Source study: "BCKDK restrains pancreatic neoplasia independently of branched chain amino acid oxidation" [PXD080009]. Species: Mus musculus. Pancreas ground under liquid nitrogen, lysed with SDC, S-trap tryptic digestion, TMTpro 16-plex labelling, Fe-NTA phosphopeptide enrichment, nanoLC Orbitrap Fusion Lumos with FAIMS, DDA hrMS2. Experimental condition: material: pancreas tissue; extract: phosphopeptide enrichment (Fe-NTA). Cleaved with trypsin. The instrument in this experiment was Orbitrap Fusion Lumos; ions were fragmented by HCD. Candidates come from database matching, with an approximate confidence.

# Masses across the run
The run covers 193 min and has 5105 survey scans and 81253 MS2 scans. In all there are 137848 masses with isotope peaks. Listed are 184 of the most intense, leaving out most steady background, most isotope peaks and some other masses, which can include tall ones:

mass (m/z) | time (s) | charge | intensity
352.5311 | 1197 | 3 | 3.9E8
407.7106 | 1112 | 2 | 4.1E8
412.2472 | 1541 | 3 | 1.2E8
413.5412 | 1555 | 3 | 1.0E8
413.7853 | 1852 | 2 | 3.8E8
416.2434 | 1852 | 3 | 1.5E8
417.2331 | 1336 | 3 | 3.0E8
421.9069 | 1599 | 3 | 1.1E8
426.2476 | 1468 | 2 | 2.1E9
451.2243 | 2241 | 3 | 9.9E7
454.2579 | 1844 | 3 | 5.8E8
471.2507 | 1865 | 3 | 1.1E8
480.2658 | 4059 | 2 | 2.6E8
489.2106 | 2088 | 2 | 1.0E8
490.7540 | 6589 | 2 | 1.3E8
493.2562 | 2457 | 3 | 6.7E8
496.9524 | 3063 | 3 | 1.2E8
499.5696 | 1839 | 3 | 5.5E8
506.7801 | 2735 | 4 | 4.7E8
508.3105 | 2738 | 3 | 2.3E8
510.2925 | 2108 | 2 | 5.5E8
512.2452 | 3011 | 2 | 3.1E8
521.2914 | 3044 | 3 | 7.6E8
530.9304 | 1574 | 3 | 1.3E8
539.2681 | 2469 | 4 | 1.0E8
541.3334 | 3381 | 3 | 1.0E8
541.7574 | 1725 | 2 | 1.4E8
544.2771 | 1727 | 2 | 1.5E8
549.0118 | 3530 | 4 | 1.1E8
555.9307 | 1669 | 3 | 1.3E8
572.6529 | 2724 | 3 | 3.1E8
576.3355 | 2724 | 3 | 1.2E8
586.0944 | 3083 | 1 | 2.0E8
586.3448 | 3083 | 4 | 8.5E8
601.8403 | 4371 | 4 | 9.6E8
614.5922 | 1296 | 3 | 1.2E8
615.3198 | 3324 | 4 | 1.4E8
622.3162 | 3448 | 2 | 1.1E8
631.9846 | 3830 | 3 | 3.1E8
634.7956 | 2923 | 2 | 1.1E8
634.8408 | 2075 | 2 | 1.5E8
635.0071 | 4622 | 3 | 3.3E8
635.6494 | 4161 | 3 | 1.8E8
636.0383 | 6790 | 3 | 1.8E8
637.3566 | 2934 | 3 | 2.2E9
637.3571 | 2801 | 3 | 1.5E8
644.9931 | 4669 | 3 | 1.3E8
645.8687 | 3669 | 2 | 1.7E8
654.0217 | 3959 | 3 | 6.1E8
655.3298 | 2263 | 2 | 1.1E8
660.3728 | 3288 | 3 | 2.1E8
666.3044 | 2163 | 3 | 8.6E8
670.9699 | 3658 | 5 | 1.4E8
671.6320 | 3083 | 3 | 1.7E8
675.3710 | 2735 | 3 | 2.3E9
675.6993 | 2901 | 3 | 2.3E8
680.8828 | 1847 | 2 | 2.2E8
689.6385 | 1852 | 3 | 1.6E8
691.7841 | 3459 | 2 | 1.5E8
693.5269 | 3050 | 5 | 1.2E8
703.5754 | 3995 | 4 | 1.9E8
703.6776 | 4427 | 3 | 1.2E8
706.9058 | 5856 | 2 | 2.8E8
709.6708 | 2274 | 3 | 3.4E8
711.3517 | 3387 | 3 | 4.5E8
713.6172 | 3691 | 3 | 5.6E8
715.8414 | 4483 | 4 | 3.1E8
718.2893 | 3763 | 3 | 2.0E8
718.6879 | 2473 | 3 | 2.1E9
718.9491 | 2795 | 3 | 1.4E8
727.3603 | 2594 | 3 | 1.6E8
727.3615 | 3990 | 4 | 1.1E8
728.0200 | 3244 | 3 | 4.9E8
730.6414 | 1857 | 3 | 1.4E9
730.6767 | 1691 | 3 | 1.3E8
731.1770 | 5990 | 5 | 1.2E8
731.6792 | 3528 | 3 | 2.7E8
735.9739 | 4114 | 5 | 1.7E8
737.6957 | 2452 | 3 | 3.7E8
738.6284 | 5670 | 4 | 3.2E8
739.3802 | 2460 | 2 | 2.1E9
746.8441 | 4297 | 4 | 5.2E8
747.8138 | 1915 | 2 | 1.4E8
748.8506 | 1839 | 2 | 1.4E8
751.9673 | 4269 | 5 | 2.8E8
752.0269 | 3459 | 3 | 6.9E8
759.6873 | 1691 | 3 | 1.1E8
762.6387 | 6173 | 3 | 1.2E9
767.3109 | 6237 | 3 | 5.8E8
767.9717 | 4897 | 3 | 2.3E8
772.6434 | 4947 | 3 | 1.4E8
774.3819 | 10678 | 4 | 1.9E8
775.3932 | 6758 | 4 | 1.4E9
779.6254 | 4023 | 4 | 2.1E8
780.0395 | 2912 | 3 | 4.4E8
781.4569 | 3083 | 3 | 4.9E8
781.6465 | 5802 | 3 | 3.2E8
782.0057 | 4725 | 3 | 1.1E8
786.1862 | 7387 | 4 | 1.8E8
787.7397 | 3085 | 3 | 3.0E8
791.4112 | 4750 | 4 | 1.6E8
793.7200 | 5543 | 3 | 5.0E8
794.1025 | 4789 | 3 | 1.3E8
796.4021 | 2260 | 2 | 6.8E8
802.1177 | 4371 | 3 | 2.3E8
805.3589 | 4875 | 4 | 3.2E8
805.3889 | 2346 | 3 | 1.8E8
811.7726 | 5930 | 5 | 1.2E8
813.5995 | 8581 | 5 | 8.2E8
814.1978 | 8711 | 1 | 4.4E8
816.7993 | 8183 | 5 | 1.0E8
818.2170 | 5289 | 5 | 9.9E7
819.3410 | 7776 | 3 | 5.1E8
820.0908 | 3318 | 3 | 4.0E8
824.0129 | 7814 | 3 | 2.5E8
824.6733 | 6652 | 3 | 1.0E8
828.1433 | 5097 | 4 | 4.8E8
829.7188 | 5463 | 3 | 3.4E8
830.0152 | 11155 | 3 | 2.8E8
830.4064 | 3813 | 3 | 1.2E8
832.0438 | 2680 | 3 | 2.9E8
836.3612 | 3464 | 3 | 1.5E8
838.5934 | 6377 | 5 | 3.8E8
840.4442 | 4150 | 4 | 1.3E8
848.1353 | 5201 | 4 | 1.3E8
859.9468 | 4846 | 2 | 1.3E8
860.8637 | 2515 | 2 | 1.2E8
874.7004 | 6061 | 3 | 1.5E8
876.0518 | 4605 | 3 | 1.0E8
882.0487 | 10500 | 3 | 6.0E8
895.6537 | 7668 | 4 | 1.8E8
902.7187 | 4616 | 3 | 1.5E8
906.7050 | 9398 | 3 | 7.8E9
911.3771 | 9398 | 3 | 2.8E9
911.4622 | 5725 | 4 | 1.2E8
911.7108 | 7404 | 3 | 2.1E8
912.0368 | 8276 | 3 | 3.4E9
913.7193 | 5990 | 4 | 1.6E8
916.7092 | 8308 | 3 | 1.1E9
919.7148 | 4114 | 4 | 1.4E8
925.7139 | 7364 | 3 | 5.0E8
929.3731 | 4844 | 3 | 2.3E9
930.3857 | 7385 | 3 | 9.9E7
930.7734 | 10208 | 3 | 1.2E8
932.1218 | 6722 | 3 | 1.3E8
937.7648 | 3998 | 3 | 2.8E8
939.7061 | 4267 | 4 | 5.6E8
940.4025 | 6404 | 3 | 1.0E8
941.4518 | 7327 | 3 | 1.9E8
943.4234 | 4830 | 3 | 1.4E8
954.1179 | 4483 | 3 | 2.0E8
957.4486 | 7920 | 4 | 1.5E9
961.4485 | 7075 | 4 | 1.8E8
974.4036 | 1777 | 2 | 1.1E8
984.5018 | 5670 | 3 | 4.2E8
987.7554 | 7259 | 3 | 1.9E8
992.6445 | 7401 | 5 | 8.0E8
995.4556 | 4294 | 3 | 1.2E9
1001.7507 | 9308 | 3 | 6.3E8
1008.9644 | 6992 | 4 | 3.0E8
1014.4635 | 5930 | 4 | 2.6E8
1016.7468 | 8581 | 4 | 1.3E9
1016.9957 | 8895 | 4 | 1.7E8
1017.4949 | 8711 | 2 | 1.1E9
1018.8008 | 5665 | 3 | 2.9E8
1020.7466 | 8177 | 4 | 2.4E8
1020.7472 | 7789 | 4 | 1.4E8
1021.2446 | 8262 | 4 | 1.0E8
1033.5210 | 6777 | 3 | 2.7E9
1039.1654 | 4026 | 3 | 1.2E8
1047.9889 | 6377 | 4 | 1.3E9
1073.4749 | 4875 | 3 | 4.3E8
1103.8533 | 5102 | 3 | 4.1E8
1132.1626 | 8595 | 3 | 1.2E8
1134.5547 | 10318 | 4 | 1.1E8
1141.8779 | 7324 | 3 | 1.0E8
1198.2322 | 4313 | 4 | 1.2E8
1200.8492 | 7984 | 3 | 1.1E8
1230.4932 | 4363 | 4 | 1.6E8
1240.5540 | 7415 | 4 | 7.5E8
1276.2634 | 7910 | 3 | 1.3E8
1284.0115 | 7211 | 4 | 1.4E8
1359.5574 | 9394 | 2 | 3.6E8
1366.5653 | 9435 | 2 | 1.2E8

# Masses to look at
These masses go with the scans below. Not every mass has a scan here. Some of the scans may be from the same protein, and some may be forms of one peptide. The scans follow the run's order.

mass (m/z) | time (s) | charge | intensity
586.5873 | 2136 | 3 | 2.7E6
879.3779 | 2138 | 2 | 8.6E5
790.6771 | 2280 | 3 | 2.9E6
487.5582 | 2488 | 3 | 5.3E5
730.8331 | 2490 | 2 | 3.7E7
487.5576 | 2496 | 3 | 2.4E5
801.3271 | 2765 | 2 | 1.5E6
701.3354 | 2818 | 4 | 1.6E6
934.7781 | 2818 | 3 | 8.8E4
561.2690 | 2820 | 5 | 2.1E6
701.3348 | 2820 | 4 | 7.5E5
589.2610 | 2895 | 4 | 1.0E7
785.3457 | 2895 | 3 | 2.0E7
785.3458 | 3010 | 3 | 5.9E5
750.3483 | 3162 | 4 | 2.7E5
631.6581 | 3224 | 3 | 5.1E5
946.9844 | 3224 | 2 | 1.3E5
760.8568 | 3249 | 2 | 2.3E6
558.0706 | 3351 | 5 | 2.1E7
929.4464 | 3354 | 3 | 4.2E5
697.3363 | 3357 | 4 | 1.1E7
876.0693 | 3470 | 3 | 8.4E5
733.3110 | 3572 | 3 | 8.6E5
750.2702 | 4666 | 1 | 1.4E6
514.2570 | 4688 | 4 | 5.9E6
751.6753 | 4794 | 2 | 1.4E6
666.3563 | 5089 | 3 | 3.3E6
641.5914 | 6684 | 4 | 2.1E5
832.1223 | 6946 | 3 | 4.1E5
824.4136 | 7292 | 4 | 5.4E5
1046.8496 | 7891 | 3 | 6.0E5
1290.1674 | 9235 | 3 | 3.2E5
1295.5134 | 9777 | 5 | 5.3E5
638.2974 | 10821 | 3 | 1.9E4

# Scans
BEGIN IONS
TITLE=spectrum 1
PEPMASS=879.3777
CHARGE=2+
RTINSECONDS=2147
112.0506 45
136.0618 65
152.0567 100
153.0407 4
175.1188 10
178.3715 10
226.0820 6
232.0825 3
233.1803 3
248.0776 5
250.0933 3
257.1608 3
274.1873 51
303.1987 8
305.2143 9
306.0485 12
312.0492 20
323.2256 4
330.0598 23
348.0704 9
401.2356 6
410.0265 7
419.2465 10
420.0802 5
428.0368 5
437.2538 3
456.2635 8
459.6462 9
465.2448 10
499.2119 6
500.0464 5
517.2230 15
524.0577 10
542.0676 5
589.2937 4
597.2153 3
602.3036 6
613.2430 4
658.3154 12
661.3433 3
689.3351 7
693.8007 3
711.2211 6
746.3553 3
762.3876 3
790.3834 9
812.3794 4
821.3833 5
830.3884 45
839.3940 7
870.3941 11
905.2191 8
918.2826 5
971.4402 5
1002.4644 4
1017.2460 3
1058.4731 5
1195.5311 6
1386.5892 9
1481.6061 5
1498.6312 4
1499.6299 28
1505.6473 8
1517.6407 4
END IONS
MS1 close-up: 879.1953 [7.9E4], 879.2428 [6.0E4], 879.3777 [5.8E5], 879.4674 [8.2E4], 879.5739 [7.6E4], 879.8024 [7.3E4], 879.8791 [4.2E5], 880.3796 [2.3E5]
Assignments:
175.1188 y1
257.1608 y2-NH3
274.1873 y2
305.2143 whole tag
437.2538 a1
465.2448 b1
589.2937 y5
602.3036 b2
658.3154 y6-H3PO4
661.3433 a3
689.3351 b3
693.8007 b10-H3PO4^2
762.3876 a4
790.3834 b4
830.3884 prec-H3PO4^2
870.3941 y8-H3PO4
971.4402 y9-H3PO4
1002.4644 b6
1058.4731 y10-H3PO4
1195.5311 y11-H3PO4
1386.5892 b10-H3PO4
Interpretation: (tmtpro)-C(cam)HSTPDS(ph)AEDVR
Confidence: 0.99

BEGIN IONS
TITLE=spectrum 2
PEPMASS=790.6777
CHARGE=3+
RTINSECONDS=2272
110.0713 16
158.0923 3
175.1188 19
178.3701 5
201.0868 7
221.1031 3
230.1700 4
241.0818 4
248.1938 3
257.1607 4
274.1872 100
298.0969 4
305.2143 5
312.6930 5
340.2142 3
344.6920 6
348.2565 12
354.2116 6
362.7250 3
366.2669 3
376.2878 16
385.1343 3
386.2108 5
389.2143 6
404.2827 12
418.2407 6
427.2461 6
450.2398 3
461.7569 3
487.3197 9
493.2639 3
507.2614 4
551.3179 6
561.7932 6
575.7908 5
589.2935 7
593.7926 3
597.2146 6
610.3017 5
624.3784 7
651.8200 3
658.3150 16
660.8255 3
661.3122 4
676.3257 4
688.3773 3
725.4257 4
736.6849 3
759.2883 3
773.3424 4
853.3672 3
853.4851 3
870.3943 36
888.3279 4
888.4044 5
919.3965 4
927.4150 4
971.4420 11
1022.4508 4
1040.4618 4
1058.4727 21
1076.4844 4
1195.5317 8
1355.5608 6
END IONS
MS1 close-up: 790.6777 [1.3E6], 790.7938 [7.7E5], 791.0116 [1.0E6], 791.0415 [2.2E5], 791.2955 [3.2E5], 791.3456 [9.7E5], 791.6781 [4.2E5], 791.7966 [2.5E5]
Assignments:
110.0713 imm. H
158.0923 y1-NH3
175.1188 y1
201.0868 internal-AE
257.1607 y2-NH3
274.1872 y2
298.0969 internal-C(cam)H
305.2143 whole tag
344.6920 b3^2
376.2878 a1
386.2108 b4-H2O^2
389.2143 y3
404.2827 b1
450.2398 b5-H2O^2
487.3197 b2-CH4SO
551.3179 b2
589.2935 y5
624.3784 b3-CH4SO
658.3150 y6-H2O
676.3257 y6
688.3773 b3
725.4257 b4-CH4SO
773.3424 y7-H2O
853.4851 b5-CH4SO
870.3943 y8-H2O
888.4044 y8
971.4420 y9-H3PO4
1058.4727 y10-H3PO4
1195.5317 y11-H3PO4
1355.5608 y12-H3PO4
Interpretation: (tmtpro)-VM(ox)HTQC(cam)HST(ph)PDSAEDVR
Confidence: 0.45
Other contenders: (tmtpro)-VM(ox)HTQC(cam)HSTPDS(ph)AEDVR (0.35); (tmtpro)-VM(ox)HT(ph)QC(cam)HSTPDSAEDVR (0.10)
The peaks do not settle the modification site.

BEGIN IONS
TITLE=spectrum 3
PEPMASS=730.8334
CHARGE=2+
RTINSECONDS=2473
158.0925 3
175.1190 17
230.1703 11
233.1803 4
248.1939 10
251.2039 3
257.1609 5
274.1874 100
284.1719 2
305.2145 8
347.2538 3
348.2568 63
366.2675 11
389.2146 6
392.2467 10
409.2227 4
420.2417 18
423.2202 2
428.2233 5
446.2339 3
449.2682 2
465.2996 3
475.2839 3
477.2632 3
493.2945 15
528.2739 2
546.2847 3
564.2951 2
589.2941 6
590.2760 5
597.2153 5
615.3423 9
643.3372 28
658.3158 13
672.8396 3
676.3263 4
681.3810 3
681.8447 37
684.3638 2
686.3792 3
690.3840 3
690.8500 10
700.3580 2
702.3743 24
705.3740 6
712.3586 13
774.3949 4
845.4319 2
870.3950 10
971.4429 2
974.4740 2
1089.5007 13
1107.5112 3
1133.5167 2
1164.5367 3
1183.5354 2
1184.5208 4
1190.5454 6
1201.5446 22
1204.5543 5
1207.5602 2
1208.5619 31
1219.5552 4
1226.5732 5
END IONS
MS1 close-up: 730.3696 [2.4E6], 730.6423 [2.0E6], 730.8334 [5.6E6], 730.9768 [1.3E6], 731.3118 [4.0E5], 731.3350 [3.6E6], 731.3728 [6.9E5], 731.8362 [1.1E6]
Compared with scan 1, this peptide measures about 297.09 Da lighter. The peaks in common include that scan's y1, y2 and y5. Moved by the same mass: scan 1's b3 to 392.2467 (b1 here), b4 to 493.2945 (b2 here), b6 to 705.3740 (b4 here).
Assignments:
158.0925 y1-NH3
175.1190 y1
257.1609 y2-NH3
274.1874 y2
305.2145 whole tag
389.2146 y3
392.2467 b1
465.2996 a2
475.2839 b2-H2O
493.2945 b2
589.2941 y5
658.3158 y6-H3PO4
681.8447 prec-H3PO4^2
705.3740 b4
774.3949 b5-H3PO4
845.4319 b6-H3PO4
870.3950 y8-H3PO4
971.4429 y9-H3PO4
974.4740 b7-H3PO4
1089.5007 b8-H3PO4
Interpretation: (tmtpro)-STPDS(ph)AEDVR
Confidence: 0.99

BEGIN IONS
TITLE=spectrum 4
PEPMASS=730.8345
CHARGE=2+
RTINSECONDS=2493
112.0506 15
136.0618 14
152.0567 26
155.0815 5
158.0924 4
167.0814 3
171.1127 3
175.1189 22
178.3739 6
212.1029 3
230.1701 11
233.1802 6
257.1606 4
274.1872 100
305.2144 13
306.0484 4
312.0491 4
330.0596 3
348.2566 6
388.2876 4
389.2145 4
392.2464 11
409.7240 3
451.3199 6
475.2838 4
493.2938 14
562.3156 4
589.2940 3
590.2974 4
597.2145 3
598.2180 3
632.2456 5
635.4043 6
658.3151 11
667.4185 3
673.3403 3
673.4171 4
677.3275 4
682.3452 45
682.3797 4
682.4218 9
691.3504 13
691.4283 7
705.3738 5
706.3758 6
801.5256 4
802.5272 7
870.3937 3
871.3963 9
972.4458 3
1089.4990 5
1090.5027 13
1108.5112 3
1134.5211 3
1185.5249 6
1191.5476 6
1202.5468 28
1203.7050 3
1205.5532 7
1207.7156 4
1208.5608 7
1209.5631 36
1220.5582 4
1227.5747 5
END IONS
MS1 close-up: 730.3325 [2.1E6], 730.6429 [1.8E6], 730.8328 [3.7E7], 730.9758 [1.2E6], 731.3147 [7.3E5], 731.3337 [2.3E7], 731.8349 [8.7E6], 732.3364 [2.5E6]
The same precursor as scan 3 and at about the same time. Shared peaks include that scan's b1, b2, b4, y1, y2, y3 and y5.
Assignments:
158.0924 y1-NH3
175.1189 y1
257.1606 y2-NH3
274.1872 y2
305.2144 whole tag
389.2145 y3
392.2464 b1
475.2838 b2-H2O
493.2938 b2
589.2940 y5
658.3151 y6-H3PO4
705.3738 b4
870.3937 y8-H3PO4
1089.4990 b8-H3PO4
Interpretation: (tmtpro)-STPDS(ph)AEDVR
Confidence: 0.99

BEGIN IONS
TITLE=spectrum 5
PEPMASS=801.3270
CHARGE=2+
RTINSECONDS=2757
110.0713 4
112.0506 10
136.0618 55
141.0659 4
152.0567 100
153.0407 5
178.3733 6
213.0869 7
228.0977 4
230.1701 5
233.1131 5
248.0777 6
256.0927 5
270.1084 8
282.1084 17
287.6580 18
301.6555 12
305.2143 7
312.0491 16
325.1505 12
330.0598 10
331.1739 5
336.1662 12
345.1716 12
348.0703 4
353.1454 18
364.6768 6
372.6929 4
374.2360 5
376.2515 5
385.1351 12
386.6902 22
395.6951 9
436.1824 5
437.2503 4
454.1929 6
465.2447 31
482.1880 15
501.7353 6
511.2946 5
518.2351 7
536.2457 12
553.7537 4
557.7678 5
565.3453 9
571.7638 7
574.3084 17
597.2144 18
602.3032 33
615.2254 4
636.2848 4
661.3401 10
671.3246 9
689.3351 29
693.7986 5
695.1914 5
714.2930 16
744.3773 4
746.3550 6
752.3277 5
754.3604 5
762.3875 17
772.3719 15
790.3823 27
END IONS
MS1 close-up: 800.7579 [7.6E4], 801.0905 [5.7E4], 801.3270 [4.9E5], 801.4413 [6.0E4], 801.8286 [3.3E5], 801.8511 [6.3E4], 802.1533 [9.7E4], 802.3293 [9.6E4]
Relative to scan 1, the neutral mass is about 156.10 Da lighter. Recurring here: that scan's b1, b2, b3 and b4.
Assignments:
110.0713 imm. H
233.1131 y2
305.2143 whole tag
437.2503 a1
465.2447 b1
501.7353 b6^2
536.2457 b7-H3PO4^2
571.7638 b8-H3PO4^2
574.3084 a2
602.3032 b2
636.2848 b9-H3PO4^2
661.3401 a3
671.3246 b3-H2O
689.3351 b3
693.7986 b10-H3PO4^2
695.1914 internal-PDS(ph)AED
714.2930 y7-H3PO4
762.3875 a4
772.3719 b4-H2O
790.3823 b4
Interpretation: (tmtpro)-C(cam)HSTPDS(ph)AEDV
Confidence: 0.98

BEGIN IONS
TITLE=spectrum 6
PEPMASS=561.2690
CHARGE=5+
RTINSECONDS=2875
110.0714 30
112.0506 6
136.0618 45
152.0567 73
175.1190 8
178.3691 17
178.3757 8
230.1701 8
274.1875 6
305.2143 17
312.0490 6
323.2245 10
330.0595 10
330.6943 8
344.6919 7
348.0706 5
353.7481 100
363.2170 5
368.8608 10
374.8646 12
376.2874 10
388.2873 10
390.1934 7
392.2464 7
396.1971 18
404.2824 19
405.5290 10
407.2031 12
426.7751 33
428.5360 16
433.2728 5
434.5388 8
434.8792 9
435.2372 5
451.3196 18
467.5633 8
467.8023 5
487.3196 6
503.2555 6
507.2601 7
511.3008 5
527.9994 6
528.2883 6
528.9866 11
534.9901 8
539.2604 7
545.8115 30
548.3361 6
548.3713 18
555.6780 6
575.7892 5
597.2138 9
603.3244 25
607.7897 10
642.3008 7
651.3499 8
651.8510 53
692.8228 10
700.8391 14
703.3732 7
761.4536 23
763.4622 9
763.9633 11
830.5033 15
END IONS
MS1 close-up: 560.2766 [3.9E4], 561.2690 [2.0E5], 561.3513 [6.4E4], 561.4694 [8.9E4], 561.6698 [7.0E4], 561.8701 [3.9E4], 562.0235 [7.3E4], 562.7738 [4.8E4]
Assignments:
110.0714 imm. H
305.2143 whole tag
344.6919 b3^2
353.7481 y3^2
376.2874 a1
404.2824 b1
405.5290 b7^3
434.5388 b8^3
451.3196 y1
467.5633 y9^3
487.3196 b2-CH4SO
511.3008 y6^2
539.2604 b6^2
545.8115 y7-H3PO4^2
603.3244 y8-H3PO4^2
607.7897 b7^2
642.3008 b8-H2O^2
651.8510 y9-H3PO4^2
692.8228 b9-H2O^2
700.8391 y9^2
Interpretation: (tmtpro)-VM(ox)HTQC(cam)HSTPDS(ph)AEDVRK(tmtpro)
Confidence: 0.95

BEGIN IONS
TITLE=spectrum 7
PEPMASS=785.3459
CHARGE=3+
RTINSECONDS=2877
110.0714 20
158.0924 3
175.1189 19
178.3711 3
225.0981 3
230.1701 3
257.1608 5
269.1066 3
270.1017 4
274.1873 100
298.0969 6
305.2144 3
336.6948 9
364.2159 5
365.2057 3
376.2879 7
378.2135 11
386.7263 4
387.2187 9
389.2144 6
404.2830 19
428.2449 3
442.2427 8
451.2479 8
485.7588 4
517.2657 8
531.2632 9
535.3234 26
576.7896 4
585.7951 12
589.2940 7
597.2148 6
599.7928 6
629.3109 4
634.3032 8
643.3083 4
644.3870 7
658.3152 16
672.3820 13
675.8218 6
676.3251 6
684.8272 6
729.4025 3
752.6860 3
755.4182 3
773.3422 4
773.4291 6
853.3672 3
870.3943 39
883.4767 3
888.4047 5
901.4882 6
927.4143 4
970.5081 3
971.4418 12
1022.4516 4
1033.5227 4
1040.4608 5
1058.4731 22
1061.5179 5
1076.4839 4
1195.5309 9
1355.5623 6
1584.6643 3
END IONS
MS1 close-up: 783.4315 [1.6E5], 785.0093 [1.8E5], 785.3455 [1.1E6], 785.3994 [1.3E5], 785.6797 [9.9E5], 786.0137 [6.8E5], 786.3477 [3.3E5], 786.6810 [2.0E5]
Relative to scan 1, the neutral mass is about 596.28 Da heavier. The peaks in common include that scan's y1, y2 and y5. Shifted by that mass: that scan's b1 to 1061.5179 (b6 here).
Assignments:
110.0714 imm. H
158.0924 y1-NH3
175.1189 y1
225.0981 internal-HS
257.1608 y2-NH3
269.1066 internal-MH
270.1017 internal-C(cam)H-CO
274.1873 y2
298.0969 internal-C(cam)H
305.2144 whole tag
336.6948 b3^2
376.2879 a1
378.2135 b4-H2O^2
387.2187 b4^2
389.2144 y3
404.2830 b1
442.2427 b5-H2O^2
451.2479 b5^2
531.2632 b6^2
535.3234 b2
589.2940 y5
599.7928 b7^2
634.3032 b8-H2O^2
643.3083 b8^2
644.3870 a3
658.3152 y6-H2O
672.3820 b3
676.3251 y6
684.8272 b9-H3PO4^2
752.6860 prec-H3PO4^3
755.4182 b4-H2O
773.3422 y7-H2O
773.4291 b4
870.3943 y8-H2O
883.4767 b5-H2O
888.4047 y8
901.4882 b5
971.4418 y9-H3PO4
1033.5227 a6
1058.4731 y10-H3PO4
1061.5179 b6
1195.5309 y11-H3PO4
1355.5623 y12-H3PO4
1584.6643 y14-H3PO4
Interpretation: (tmtpro)-VMHTQC(cam)HST(ph)PDSAEDVR
Confidence: 0.85
Other contenders: (tmtpro)-VMHTQC(cam)HSTPDS(ph)AEDVR (0.10)
The peaks do not settle the modification site.

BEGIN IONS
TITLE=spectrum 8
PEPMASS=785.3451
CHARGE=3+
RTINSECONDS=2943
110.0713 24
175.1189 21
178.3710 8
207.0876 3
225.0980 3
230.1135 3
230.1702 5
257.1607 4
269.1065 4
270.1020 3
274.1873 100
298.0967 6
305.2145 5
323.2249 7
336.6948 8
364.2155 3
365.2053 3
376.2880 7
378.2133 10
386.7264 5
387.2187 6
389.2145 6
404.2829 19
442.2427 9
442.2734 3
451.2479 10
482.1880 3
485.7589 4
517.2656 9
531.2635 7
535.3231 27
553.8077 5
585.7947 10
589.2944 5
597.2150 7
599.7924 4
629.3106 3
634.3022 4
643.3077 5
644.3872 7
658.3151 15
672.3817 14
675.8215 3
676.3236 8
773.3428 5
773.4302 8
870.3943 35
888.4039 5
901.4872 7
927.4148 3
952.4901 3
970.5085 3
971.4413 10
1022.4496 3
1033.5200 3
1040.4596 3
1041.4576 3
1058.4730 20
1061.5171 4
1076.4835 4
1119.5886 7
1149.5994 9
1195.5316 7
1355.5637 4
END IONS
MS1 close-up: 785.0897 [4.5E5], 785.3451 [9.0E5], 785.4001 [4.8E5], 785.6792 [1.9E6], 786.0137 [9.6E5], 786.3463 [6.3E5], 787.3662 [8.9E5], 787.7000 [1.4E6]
Same precursor as scan 7. A modification may sit on another residue here, which would move the fragments between the two sites. The peaks in common include that scan's b6, b6^2, b7^2, b8^2, y1, y2, y3 and y5.
Assignments:
110.0713 imm. H
175.1189 y1
207.0876 internal-HS-H2O
225.0980 internal-HS
230.1135 internal-TQ
257.1607 y2-NH3
269.1065 internal-MH
270.1020 internal-C(cam)H-CO
274.1873 y2
298.0967 internal-C(cam)H
305.2145 whole tag
336.6948 b3^2
376.2880 a1
378.2133 b4-H2O^2
387.2187 b4^2
389.2145 y3
404.2829 b1
442.2427 b5-H2O^2
451.2479 b5^2
531.2635 b6^2
535.3231 b2
589.2944 y5
599.7924 b7^2
634.3022 b8-H2O^2
643.3077 b8^2
644.3872 a3
658.3151 y6-H3PO4
672.3817 b3
773.3428 y7-H3PO4
773.4302 b4
870.3943 y8-H3PO4
901.4872 b5
971.4413 y9-H3PO4
1033.5200 a6
1058.4730 y10-H3PO4
1061.5171 b6
1195.5316 y11-H3PO4
1355.5637 y12-H3PO4
Interpretation: (tmtpro)-VMHTQC(cam)HSTPDS(ph)AEDVR
Confidence: 0.65
Other contenders: (tmtpro)-VMHTQC(cam)HST(ph)PDSAEDVR (0.30)
The peaks do not settle the modification site.

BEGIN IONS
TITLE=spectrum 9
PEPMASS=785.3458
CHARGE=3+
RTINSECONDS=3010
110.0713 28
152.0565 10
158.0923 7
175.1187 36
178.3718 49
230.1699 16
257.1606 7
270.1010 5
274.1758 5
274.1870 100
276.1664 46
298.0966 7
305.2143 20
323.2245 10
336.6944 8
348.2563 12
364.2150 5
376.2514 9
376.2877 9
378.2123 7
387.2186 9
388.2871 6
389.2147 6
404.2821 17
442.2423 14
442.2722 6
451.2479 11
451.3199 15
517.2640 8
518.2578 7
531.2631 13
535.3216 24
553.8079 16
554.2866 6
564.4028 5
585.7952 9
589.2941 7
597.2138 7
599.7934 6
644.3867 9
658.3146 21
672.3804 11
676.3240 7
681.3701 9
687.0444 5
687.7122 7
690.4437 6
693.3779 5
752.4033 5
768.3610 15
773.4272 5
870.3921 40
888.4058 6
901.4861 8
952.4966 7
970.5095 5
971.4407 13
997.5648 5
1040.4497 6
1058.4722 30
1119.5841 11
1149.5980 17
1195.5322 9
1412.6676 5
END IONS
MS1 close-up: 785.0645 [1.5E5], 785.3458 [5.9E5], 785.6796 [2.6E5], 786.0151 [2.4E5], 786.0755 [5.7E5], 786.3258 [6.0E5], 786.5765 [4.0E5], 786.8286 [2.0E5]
The same precursor as scan 7, but 2 min later. Recurring here: that scan's b6^2, b7^2, y1, y2, y3, y5, y6 and y8.
Assignments:
110.0713 imm. H
158.0923 y1-NH3
175.1187 y1
257.1606 y2-NH3
270.1010 internal-C(cam)H-CO
274.1870 y2
298.0966 internal-C(cam)H
305.2143 whole tag
336.6944 b3^2
376.2877 a1
378.2123 b4-H2O^2
387.2186 b4^2
389.2147 y3
404.2821 b1
442.2423 b5-H2O^2
451.2479 b5^2
518.2578 y4
531.2631 b6^2
535.3216 b2
589.2941 y5
599.7934 b7^2
644.3867 a3
658.3146 y6-H2O
672.3804 b3
676.3240 y6
773.4272 b4
870.3921 y8-H2O
888.4058 y8
901.4861 b5
971.4407 y9-H3PO4
1058.4722 y10-H3PO4
1195.5322 y11-H3PO4
Interpretation: (tmtpro)-VMHTQC(cam)HST(ph)PDSAEDVR
Confidence: 0.55
Other contenders: (tmtpro)-VMHTQC(cam)HSTPDS(ph)AEDVR (0.45)
The peaks do not settle the modification site.

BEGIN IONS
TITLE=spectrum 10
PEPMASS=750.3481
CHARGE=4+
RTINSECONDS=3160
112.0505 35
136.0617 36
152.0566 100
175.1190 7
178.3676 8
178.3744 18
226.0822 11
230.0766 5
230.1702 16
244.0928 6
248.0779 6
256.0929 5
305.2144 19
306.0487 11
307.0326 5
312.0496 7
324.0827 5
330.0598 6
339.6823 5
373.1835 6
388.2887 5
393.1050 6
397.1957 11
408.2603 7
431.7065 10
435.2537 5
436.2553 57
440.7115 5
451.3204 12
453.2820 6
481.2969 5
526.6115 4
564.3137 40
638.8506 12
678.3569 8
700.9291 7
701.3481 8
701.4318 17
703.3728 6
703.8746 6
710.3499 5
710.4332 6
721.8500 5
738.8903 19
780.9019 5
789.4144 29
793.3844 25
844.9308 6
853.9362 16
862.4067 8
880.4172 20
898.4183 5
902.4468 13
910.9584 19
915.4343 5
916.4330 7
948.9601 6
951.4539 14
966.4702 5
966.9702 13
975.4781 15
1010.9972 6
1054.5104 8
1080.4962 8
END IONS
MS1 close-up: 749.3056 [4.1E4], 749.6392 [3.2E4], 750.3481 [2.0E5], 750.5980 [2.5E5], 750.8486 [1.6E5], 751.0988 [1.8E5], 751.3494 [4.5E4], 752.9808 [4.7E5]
Assignments:
175.1190 y1
226.0822 internal-EN-H2O
230.0766 internal-ND
244.0928 internal-EN
305.2144 whole tag
373.1835 y3-H3PO4
408.2603 a1
436.2553 b1
481.2969 y5-H3PO4^2
564.3137 b2
638.8506 y8-H3PO4^2
678.3569 b3
703.3728 y9-H3PO4^2
703.8746 y9-H3PO4^2+i
738.8903 y10-H3PO4^2
789.4144 y11-H3PO4^2
793.3844 b4
853.9362 y12-H3PO4^2
862.4067 b5-H2O
880.4172 b5
910.9584 y13-H3PO4^2
951.4539 b6
975.4781 y14-H3PO4^2
1010.9972 y15-H3PO4^2
1054.5104 y16-H3PO4^2
1080.4962 b7
Interpretation: (tmtpro)-MQNDSAENETAEGEEK(tmtpro)RES(ph)R
Confidence: 0.99

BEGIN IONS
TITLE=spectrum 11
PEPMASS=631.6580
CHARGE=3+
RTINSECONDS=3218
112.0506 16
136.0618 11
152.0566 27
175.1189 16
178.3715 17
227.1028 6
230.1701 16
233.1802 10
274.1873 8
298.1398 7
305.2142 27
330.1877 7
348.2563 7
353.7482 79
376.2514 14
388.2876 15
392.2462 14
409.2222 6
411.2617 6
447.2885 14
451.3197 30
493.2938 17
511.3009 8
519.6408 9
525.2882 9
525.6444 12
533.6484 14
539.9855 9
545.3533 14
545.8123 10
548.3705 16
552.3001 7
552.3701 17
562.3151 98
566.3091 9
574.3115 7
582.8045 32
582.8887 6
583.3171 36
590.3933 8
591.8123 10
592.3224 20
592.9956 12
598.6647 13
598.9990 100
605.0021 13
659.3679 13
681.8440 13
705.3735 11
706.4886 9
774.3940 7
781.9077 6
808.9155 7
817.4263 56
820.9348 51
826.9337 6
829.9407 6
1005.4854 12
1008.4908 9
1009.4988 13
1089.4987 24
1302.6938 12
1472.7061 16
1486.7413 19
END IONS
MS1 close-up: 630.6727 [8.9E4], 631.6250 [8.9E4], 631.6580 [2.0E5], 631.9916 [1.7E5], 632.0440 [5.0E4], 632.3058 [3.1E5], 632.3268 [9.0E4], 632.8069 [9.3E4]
Compared with scan 4, the neutral mass is about 432.30 Da heavier. The peaks in common include that scan's b1, b2 and b4. Shifted by that mass: that scan's y2 to 706.4886 (y3 here).
Assignments:
305.2142 whole tag
353.7482 y3^2
392.2462 b1
411.2617 y4^2
451.3197 y1
493.2938 b2
511.3009 y6^2
545.8123 y7-H3PO4^2
590.3933 y2-NH3
598.9990 prec-H3PO4^3
705.3735 b4
706.4886 y3
774.3940 b5-H3PO4
1089.4987 b8-H3PO4
1302.6938 y9-H3PO4
Interpretation: (tmtpro)-STPDS(ph)AEDVRK(tmtpro)
Confidence: 0.99

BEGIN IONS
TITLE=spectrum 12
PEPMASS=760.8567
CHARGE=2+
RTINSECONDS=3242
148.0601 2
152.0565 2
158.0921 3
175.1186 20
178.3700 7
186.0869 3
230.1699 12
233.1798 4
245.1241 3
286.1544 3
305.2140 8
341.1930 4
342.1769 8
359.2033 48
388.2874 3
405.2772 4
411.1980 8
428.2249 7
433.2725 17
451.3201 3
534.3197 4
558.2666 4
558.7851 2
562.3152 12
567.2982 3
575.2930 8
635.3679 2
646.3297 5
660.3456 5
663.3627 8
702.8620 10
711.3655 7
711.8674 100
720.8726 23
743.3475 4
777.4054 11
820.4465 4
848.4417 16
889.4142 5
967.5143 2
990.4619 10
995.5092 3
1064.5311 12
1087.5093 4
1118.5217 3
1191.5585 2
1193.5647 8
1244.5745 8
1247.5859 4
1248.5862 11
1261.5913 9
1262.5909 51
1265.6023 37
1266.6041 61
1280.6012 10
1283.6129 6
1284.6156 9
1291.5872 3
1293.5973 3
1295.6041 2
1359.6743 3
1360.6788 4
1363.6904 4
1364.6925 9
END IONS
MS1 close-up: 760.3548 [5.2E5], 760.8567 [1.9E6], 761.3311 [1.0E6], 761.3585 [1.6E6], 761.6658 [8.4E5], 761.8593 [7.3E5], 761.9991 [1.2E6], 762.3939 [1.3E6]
Assignments:
158.0921 y1-NH3
175.1186 y1
186.0869 internal-NA
245.1241 y2-NH3
305.2140 whole tag
341.1930 y3-H2O
342.1769 y3-NH3
359.2033 y3
405.2772 a1
428.2249 y4-H3PO4
433.2725 b1
534.3197 b2
575.2930 y5-H3PO4
635.3679 a3
646.3297 b3-NH3
663.3627 b3
711.8674 prec-H3PO4^2
777.4054 b4
820.4465 a5
848.4417 b5
889.4142 y8-H3PO4
967.5143 a6
990.4619 y9-H3PO4
995.5092 b6
1064.5311 b7-H3PO4
Interpretation: (tmtpro)-QTENAFS(ph)PSR
Confidence: 0.99

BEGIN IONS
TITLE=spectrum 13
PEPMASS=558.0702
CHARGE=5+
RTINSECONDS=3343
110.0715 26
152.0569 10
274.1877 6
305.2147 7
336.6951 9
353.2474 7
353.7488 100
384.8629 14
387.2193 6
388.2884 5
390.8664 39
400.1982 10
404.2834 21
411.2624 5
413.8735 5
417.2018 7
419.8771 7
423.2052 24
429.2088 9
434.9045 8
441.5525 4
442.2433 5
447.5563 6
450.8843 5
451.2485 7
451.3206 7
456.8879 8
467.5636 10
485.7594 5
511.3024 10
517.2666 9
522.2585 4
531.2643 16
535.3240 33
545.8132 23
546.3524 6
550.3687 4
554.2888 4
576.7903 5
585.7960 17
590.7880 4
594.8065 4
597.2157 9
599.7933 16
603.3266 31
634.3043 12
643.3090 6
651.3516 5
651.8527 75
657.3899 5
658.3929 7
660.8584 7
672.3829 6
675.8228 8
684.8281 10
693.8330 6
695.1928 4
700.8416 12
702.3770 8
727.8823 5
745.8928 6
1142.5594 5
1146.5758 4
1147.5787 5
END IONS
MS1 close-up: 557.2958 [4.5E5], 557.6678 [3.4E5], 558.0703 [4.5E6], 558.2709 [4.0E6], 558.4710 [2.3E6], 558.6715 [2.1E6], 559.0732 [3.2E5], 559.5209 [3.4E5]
Relative to scan 6, the neutral mass is about 15.99 Da lighter. The peaks in common include scan 6's b1, y1, y3^2, y6^2, y9^2 and y9^3. Moved by the same mass, divided by the ion's charge: scan 6's b3^2 to 336.6951, b6^2 to 531.2643, b7^2 to 599.7933, b7^3 to 400.1982, b8^3 to 429.2088.
Assignments:
110.0715 imm. H
305.2147 whole tag
336.6951 b3^2
353.7488 y3^2
387.2193 b4^2
400.1982 b7^3
404.2834 b1
411.2624 y4^2
429.2088 b8^3
442.2433 b5-H2O^2
451.2485 b5^2
451.3206 y1
467.5636 y9^3
511.3024 y6^2
522.2585 b6-H2O^2
531.2643 b6^2
535.3240 b2
545.8132 y7-H3PO4^2
585.7960 y7-H2O^2
590.7880 b7-H2O^2
594.8065 y7^2
599.7933 b7^2
603.3266 y8-H3PO4^2
634.3043 b8-H2O^2
643.3090 b8^2
651.8527 y9-H3PO4^2
672.3829 b3
684.8281 b9-H2O^2
693.8330 b9^2
695.1928 internal-PDS(ph)AED
700.8416 y9^2
702.3770 y10-H3PO4^2
745.8928 y11-H3PO4^2
Interpretation: (tmtpro)-VMHTQC(cam)HSTPDS(ph)AEDVRK(tmtpro)
Confidence: 0.99

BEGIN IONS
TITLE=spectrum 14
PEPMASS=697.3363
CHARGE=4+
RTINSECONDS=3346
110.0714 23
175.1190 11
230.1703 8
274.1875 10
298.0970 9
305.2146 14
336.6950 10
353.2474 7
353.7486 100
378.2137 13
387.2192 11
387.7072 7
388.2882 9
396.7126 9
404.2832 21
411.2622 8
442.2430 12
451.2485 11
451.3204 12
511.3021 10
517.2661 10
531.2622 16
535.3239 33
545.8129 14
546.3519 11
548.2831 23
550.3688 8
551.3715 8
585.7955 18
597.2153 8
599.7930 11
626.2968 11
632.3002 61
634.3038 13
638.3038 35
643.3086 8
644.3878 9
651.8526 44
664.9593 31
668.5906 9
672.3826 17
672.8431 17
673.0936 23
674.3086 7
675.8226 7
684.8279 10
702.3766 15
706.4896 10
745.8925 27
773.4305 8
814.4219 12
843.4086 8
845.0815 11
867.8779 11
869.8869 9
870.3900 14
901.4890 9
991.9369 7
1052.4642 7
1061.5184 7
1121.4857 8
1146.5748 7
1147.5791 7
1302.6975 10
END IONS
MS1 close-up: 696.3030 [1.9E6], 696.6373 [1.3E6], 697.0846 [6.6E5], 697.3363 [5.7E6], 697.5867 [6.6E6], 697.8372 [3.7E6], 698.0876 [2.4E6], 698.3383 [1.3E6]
The same neutral mass as scan 13, in a different charge state and at about the same time. Shared peaks include scan 13's b5^2, b6^2, b7^2, b8^2, y1, y3^2, y4^2 and y6^2.
Assignments:
110.0714 imm. H
298.0970 internal-C(cam)H
305.2146 whole tag
336.6950 b3^2
353.7486 y3^2
378.2137 b4-H2O^2
387.2192 b4^2
404.2832 b1
411.2622 y4^2
442.2430 b5-H2O^2
451.2485 b5^2
451.3204 y1
511.3021 y6^2
531.2622 b6^2
535.3239 b2
545.8129 y7-H3PO4^2
585.7955 y7-H2O^2
599.7930 b7^2
634.3038 b8-H2O^2
643.3086 b8^2
644.3878 a3
651.8526 y9-H3PO4^2
672.3826 b3
672.8431 prec-H3PO4^4
673.0936 prec-H3PO4^4+i
684.8279 b9-H2O^2
702.3766 y10-H3PO4^2
706.4896 y3
745.8925 y11-H3PO4^2
773.4305 b4
814.4219 y12-H3PO4^2
901.4890 b5
991.9369 b15-H3PO4^2
1061.5184 b6
1302.6975 y9-H3PO4
Interpretation: (tmtpro)-VMHTQC(cam)HSTPDS(ph)AEDVRK(tmtpro)
Confidence: 0.95

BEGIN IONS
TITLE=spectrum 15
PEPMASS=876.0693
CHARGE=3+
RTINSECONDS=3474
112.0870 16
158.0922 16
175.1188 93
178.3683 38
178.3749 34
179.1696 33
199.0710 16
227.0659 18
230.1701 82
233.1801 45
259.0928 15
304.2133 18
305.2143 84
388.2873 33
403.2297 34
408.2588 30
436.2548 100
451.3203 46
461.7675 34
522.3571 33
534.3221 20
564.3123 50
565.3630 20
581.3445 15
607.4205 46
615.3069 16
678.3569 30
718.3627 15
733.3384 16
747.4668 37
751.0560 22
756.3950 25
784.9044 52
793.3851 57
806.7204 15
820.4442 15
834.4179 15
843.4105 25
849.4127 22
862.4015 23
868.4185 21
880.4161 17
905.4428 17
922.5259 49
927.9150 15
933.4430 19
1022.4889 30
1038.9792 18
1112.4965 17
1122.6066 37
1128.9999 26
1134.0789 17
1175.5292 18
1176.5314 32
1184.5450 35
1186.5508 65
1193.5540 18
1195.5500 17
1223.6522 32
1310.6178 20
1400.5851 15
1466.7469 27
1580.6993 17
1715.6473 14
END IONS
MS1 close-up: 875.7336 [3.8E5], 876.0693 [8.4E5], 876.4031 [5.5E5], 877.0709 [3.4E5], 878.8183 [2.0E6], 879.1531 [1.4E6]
Compared with scan 10, this peptide measures about 372.18 Da lighter. The peaks in common include scan 10's b1, b2, b3, b4 and y1.
Assignments:
112.0870 imm. R-NH3
158.0922 y1-NH3
175.1188 y1
304.2133 y2^2
305.2143 whole tag
408.2588 a1
436.2548 b1
461.7675 y5^2
564.3123 b2
607.4205 y2
678.3569 b3
793.3851 b4
843.4105 prec-H3PO4^3
862.4015 b5-H3PO4
868.4185 y13-H3PO4^2
922.5259 y5
933.4430 b6-H3PO4
1122.6066 y7
1176.5314 b8-H3PO4
1223.6522 y8
1466.7469 y10
Interpretation: (tmtpro)-MQNDS(ph)AENETAEGEEK(tmtpro)R
Confidence: 0.98

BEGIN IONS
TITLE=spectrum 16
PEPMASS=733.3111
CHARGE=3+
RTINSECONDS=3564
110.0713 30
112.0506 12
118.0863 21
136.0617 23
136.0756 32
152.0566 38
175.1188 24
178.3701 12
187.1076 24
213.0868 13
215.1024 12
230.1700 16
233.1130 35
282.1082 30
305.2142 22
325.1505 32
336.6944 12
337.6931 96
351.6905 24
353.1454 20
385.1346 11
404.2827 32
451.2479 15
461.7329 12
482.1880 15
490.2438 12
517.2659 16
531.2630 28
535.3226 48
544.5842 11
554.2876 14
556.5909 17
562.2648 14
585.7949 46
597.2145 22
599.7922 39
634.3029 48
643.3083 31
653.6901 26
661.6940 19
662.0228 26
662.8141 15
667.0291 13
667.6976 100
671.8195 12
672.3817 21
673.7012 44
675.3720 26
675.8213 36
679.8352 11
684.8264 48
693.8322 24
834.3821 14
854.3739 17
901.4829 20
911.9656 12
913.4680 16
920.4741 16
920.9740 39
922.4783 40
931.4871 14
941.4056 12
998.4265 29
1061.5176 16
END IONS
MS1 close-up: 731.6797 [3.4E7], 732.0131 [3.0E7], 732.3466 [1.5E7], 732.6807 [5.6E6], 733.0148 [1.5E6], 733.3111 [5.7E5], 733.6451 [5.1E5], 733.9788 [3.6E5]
Compared with scan 7, this peptide measures about 156.10 Da lighter. Shared peaks include that scan's b3, b3^2, b5, b5^2, b6, b6^2, b7^2 and b8^2. Shifted by that mass: scan 7's y2 to 118.0863 (y1 here), y3 to 233.1130 (y2 here).
Assignments:
110.0713 imm. H
118.0863 y1
215.1024 y2-H2O
233.1130 y2
305.2142 whole tag
336.6944 b3^2
404.2827 b1
451.2479 b5^2
531.2630 b6^2
535.3226 b2
599.7922 b7^2
634.3029 b8-H2O^2
643.3083 b8^2
672.3817 b3
684.8264 b9-H3PO4^2
834.3821 b12-H3PO4^2
901.4829 b5
1061.5176 b6
Interpretation: (tmtpro)-VMHTQC(cam)HST(ph)PDSAEDV
Confidence: 0.50
Other contenders: (tmtpro)-VMHTQC(cam)HS(ph)TPDSAEDV (0.30); (tmtpro)-VMHTQC(cam)HSTPDS(ph)AEDV (0.15)
The peaks do not settle the modification site.

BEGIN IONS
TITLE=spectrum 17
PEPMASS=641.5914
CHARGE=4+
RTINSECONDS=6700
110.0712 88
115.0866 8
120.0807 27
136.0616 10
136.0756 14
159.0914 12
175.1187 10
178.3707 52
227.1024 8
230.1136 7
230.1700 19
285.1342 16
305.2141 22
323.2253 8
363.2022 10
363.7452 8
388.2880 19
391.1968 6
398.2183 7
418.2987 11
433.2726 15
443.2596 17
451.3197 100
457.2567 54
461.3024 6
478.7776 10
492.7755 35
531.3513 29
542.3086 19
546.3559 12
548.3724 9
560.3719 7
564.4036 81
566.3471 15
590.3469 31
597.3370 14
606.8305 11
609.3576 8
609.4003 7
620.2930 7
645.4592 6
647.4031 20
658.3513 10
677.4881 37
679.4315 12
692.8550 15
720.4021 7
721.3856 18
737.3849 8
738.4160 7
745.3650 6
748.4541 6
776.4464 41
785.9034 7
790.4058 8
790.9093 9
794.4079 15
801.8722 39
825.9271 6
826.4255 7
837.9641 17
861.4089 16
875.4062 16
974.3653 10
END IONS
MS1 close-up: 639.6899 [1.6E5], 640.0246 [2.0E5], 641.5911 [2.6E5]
Assignments:
110.0712 imm. H
120.0807 imm. F
285.1342 internal-FH
305.2141 whole tag
398.2183 internal-FHI
433.2726 b1
451.3197 y1
457.2567 b5^2
492.7755 b6^2
542.3086 b7^2
546.3559 b2
564.4036 y2
606.8305 b8^2
647.4031 b3
677.4881 y3
692.8550 b10^2
748.4541 a4
776.4464 b4
790.4058 y11^2
790.9093 y11^2+i
801.8722 b12^2
825.9271 y12^2
826.4255 y12^2+i
875.4062 b13^2
Interpretation: (tmtpro)-QLTEHAVEGDCDFHILK(tmtpro)
Confidence: 0.99

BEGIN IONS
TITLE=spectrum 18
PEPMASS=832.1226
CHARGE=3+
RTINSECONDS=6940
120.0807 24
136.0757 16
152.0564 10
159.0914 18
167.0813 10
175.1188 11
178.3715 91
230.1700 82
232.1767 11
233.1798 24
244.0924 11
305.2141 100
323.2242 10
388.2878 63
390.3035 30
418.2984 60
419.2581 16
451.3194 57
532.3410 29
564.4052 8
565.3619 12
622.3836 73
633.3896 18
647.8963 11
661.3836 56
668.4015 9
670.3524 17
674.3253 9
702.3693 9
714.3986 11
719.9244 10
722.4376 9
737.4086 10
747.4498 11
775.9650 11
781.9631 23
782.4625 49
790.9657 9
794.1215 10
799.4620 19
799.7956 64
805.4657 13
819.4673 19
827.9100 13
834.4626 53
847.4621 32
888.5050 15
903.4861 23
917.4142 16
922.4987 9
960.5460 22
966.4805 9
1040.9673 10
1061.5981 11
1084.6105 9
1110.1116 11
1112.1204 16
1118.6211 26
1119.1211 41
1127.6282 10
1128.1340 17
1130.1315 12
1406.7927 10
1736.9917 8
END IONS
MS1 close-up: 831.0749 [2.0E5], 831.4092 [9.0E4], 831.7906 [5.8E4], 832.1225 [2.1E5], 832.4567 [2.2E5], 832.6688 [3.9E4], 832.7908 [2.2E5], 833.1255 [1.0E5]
Assignments:
159.0914 imm. W
305.2141 whole tag
390.3035 a1
418.2984 b1
451.3194 y1
532.3410 b2
565.3619 y2
622.3836 y3
633.3896 a3
661.3836 b3
668.4015 y7-H3PO4^2
737.4086 y4
747.4498 b7^2
781.9631 b8-H3PO4^2
799.4620 prec-H3PO4^3
819.4673 a4
834.4626 y5
847.4621 b4
903.4861 y6-H3PO4
960.5460 b5
1061.5981 b6
Interpretation: (tmtpro)-INEWLTK(tmtpro)S(ph)PDGNK(tmtpro)
Confidence: 0.99

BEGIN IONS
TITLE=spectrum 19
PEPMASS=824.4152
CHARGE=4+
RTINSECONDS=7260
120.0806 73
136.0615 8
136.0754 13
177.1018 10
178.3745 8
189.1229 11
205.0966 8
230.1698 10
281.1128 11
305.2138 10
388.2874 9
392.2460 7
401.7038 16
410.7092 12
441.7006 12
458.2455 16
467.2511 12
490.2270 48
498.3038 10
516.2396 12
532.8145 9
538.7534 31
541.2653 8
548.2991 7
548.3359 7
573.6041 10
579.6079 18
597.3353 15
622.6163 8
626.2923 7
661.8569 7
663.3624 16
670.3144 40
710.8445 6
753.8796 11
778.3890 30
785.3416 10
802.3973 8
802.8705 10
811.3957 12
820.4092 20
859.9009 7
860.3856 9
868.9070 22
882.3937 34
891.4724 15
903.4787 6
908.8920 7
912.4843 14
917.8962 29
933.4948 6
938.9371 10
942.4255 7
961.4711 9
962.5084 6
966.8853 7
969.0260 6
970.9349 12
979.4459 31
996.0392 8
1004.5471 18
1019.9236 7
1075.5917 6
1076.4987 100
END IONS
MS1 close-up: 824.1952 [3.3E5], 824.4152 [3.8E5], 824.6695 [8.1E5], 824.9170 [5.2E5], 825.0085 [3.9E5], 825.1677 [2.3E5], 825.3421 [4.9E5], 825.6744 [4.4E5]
Assignments:
136.0754 imm. Y
305.2138 whole tag
392.2460 b1
441.7006 y8^2
490.2270 y9^2
538.7534 y10^2
548.2991 b3-H3PO4
548.3359 internal-DK(tmtpro)
663.3624 internal-DK(tmtpro)D
670.3144 y6
778.3890 internal-DK(tmtpro)DD
785.3416 y7
820.4092 b6-H3PO4
882.3937 y8
912.4843 b12-H3PO4^2
933.4948 b7-H3PO4
961.4711 b12^2
969.0260 b13-H3PO4^2
979.4459 y9
1004.5471 b14-H3PO4^2
1076.4987 y10
Interpretation: (tmtpro)-SS(ph)STGNLLDK(tmtpro)DDLALPPPDYGTSSR
Confidence: 0.50
Other contenders: (tmtpro)-SSS(ph)TGNLLDK(tmtpro)DDLALPPPDYGTSSR (0.35); (tmtpro)-SSST(ph)GNLLDK(tmtpro)DDLALPPPDYGTSSR (0.10)
The peaks do not settle the modification site.

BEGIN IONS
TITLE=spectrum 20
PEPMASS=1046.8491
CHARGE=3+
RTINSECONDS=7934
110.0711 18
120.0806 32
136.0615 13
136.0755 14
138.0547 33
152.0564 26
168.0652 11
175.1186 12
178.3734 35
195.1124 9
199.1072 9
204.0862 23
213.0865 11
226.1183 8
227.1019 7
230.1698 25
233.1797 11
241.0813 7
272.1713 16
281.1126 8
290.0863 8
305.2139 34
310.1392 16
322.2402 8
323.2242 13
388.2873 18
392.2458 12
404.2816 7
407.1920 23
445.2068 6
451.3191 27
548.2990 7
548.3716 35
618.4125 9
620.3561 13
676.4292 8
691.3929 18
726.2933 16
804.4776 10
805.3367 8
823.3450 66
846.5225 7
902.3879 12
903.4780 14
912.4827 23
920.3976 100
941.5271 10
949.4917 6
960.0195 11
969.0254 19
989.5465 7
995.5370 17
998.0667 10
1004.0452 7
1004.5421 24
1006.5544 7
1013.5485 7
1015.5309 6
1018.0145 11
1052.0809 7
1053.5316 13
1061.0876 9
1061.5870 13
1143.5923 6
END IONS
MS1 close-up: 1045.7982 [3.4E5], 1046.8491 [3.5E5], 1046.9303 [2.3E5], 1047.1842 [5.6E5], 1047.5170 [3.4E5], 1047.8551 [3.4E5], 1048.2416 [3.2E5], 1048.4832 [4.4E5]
Assignments:
136.0755 imm. Y
305.2139 whole tag
310.1392 internal-PPD
392.2458 b1
407.1920 internal-PPPD
548.2990 b3-H3PO4
726.2933 y7
805.3367 y8-H2O
823.3450 y8
902.3879 y9-H2O
912.4827 b12-H3PO4^2
920.3976 y9
969.0254 b13-H3PO4^2
1004.5421 b14-H3PO4^2
1018.0145 b13^2
1053.5316 b14^2
1061.0876 b15-H3PO4^2
1061.5870 b15-H3PO4^2+i
Interpretation: (tmtpro)-SSS(ph)TGNLLDK(tmtpro)DDLALPPPDYGTSS
Confidence: 0.40
Other contenders: (tmtpro)-SS(ph)STGNLLDK(tmtpro)DDLALPPPDYGTSS (0.35); (tmtpro)-SSST(ph)GNLLDK(tmtpro)DDLALPPPDYGTSS (0.10)
The peaks do not settle the modification site.

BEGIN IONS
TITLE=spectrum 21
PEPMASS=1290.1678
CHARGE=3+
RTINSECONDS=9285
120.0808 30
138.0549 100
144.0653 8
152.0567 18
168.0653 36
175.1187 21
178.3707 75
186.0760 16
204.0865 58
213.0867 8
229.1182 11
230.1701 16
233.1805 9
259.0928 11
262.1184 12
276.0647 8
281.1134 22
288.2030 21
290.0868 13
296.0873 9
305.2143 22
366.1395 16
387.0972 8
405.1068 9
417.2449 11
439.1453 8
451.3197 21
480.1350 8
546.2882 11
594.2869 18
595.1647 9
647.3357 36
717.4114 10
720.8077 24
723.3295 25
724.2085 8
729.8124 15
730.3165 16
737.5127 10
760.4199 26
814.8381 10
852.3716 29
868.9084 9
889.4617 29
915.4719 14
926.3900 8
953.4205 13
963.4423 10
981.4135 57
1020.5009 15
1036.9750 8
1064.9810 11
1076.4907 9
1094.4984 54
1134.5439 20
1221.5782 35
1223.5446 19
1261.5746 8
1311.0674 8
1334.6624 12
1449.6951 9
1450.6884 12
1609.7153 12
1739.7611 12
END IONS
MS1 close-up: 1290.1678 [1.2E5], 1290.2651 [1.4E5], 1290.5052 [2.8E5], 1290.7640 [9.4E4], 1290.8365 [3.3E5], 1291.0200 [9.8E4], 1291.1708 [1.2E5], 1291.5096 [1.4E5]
Assignments:
175.1187 y1
288.2030 y2
305.2143 whole tag
387.0972 internal-EC(cam)D-H2O
405.1068 internal-EC(cam)D
417.2449 y3
546.2882 y4
594.2869 b2
647.3357 y5
723.3295 b3
760.4199 y6
852.3716 b4
889.4617 y7
953.4205 a5
981.4135 b5
1020.5009 y8
1076.4907 b6-H2O
1094.4984 b6
1134.5439 y9
1221.5782 y10
1223.5446 b7
1334.6624 y11
1449.6951 y12
1450.6884 y12+i
1609.7153 y13
Interpretation: (tmtpro)-C(cam)EEEELES(ph)DS(ph)DDEVEC(cam)DLSNMEITEELR
Confidence: 0.99

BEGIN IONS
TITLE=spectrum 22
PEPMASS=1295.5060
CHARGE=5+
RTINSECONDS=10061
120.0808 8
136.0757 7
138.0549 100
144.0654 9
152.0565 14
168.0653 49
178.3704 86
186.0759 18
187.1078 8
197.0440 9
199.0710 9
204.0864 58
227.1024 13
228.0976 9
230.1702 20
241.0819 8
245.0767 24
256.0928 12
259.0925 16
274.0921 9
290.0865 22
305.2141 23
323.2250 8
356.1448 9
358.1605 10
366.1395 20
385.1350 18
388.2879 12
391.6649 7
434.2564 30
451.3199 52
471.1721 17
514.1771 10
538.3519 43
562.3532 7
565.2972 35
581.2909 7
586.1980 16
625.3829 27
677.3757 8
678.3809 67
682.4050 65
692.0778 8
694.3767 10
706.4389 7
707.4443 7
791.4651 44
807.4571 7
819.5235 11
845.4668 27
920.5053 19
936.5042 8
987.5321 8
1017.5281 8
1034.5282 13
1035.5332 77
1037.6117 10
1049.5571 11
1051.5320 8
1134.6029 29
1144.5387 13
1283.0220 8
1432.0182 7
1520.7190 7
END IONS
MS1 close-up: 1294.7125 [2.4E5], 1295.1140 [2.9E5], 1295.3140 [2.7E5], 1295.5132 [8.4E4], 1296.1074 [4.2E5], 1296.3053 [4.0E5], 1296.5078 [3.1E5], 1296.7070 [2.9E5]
Assignments: no ion series assigned
Interpretation: no reliable match

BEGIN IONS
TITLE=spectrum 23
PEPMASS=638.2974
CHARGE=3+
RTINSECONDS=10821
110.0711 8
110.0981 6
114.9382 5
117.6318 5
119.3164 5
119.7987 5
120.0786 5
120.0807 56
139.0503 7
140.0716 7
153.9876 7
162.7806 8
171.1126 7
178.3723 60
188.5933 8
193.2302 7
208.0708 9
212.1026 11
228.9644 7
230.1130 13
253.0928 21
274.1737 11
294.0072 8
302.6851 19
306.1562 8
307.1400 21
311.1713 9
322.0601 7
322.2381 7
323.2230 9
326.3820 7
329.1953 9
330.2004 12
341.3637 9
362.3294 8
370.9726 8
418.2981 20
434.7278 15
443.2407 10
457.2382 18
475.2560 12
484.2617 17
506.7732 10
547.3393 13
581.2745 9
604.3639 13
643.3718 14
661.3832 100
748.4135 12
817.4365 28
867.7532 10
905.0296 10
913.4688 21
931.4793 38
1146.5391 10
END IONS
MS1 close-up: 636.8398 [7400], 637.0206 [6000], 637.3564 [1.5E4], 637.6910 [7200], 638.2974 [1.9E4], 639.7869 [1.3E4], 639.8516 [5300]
Assignments: no ion series assigned
Interpretation: none found

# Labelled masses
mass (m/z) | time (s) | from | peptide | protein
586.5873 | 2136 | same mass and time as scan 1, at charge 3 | (tmtpro)-C(cam)HSTPDS(ph)AEDVR | Ahsg
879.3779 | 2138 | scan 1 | (tmtpro)-C(cam)HSTPDS(ph)AEDVR | Ahsg
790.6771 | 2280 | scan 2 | (tmtpro)-VM(ox)HTQC(cam)HST(ph)PDSAEDVR (site uncertain) | Ahsg
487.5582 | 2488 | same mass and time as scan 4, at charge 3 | (tmtpro)-STPDS(ph)AEDVR | Ahsg
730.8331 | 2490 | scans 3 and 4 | (tmtpro)-STPDS(ph)AEDVR | Ahsg
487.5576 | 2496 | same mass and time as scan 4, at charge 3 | (tmtpro)-STPDS(ph)AEDVR | Ahsg
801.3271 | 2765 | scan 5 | (tmtpro)-C(cam)HSTPDS(ph)AEDV | Ahsg
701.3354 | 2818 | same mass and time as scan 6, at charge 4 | (tmtpro)-VM(ox)HTQC(cam)HSTPDS(ph)AEDVRK(tmtpro) | Ahsg
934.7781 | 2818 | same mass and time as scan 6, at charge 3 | (tmtpro)-VM(ox)HTQC(cam)HSTPDS(ph)AEDVRK(tmtpro) | Ahsg
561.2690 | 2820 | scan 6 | (tmtpro)-VM(ox)HTQC(cam)HSTPDS(ph)AEDVRK(tmtpro) | Ahsg
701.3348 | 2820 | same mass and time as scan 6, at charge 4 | (tmtpro)-VM(ox)HTQC(cam)HSTPDS(ph)AEDVRK(tmtpro) | Ahsg
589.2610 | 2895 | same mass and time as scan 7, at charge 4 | (tmtpro)-VMHTQC(cam)HST(ph)PDSAEDVR (site uncertain) | Ahsg
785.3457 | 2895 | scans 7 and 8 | (tmtpro)-VMHTQC(cam)HST(ph)PDSAEDVR (site uncertain) | Ahsg
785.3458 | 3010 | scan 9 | (tmtpro)-VMHTQC(cam)HST(ph)PDSAEDVR (site uncertain) | Ahsg
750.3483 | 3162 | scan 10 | (tmtpro)-MQNDSAENETAEGEEK(tmtpro)RES(ph)R | Cald1
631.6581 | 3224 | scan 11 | (tmtpro)-STPDS(ph)AEDVRK(tmtpro) | Ahsg
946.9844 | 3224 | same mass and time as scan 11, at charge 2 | (tmtpro)-STPDS(ph)AEDVRK(tmtpro) | Ahsg
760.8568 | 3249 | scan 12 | (tmtpro)-QTENAFS(ph)PSR | a variant or close relative of Cald1
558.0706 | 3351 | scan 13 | (tmtpro)-VMHTQC(cam)HSTPDS(ph)AEDVRK(tmtpro) | Ahsg
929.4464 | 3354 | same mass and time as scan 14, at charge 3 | (tmtpro)-VMHTQC(cam)HSTPDS(ph)AEDVRK(tmtpro) | Ahsg
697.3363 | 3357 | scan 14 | (tmtpro)-VMHTQC(cam)HSTPDS(ph)AEDVRK(tmtpro) | Ahsg
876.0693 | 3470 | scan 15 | (tmtpro)-MQNDS(ph)AENETAEGEEK(tmtpro)R | Cald1
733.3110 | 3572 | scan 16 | (tmtpro)-VMHTQC(cam)HST(ph)PDSAEDV (site uncertain) | Ahsg
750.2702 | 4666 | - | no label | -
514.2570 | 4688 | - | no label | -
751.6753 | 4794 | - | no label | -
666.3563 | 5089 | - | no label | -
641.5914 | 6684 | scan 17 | (tmtpro)-QLTEHAVEGDCDFHILK(tmtpro) | Ahsg
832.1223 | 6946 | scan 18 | (tmtpro)-INEWLTK(tmtpro)S(ph)PDGNK(tmtpro) | Cald1
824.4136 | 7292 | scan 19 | (tmtpro)-SS(ph)STGNLLDK(tmtpro)DDLALPPPDYGTSSR (site uncertain) | Baiap2
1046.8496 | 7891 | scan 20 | (tmtpro)-SSS(ph)TGNLLDK(tmtpro)DDLALPPPDYGTSS (site uncertain) | Baiap2
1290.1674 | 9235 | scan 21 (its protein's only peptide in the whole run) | (tmtpro)-C(cam)EEEELES(ph)DS(ph)DDEVEC(cam)DLSNMEITEELR | Gemin8 (rests on one peptide)
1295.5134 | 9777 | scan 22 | no label | -
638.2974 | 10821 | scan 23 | no label | -

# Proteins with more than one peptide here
- Scans 1, 2, 3, 4, 5, 6, 7, 8, 9, 11, 13, 14, 16 and 17: 8 peptides of Alpha-2-HS-glycoprotein (Ahsg, P29699). These scans cover residues 104-120 and 127-144 of its 345 residues.
- Scans 10, 12, 15 and 18: 4 peptides of Caldesmon 1 (Cald1, E9QA15) or of its close relatives.
- Scans 19 and 20: 2 peptides of BAR/IMD domain-containing adapter protein 2 (Baiap2, Q8BKX1). These scans cover residues 453-477 of its 535 residues.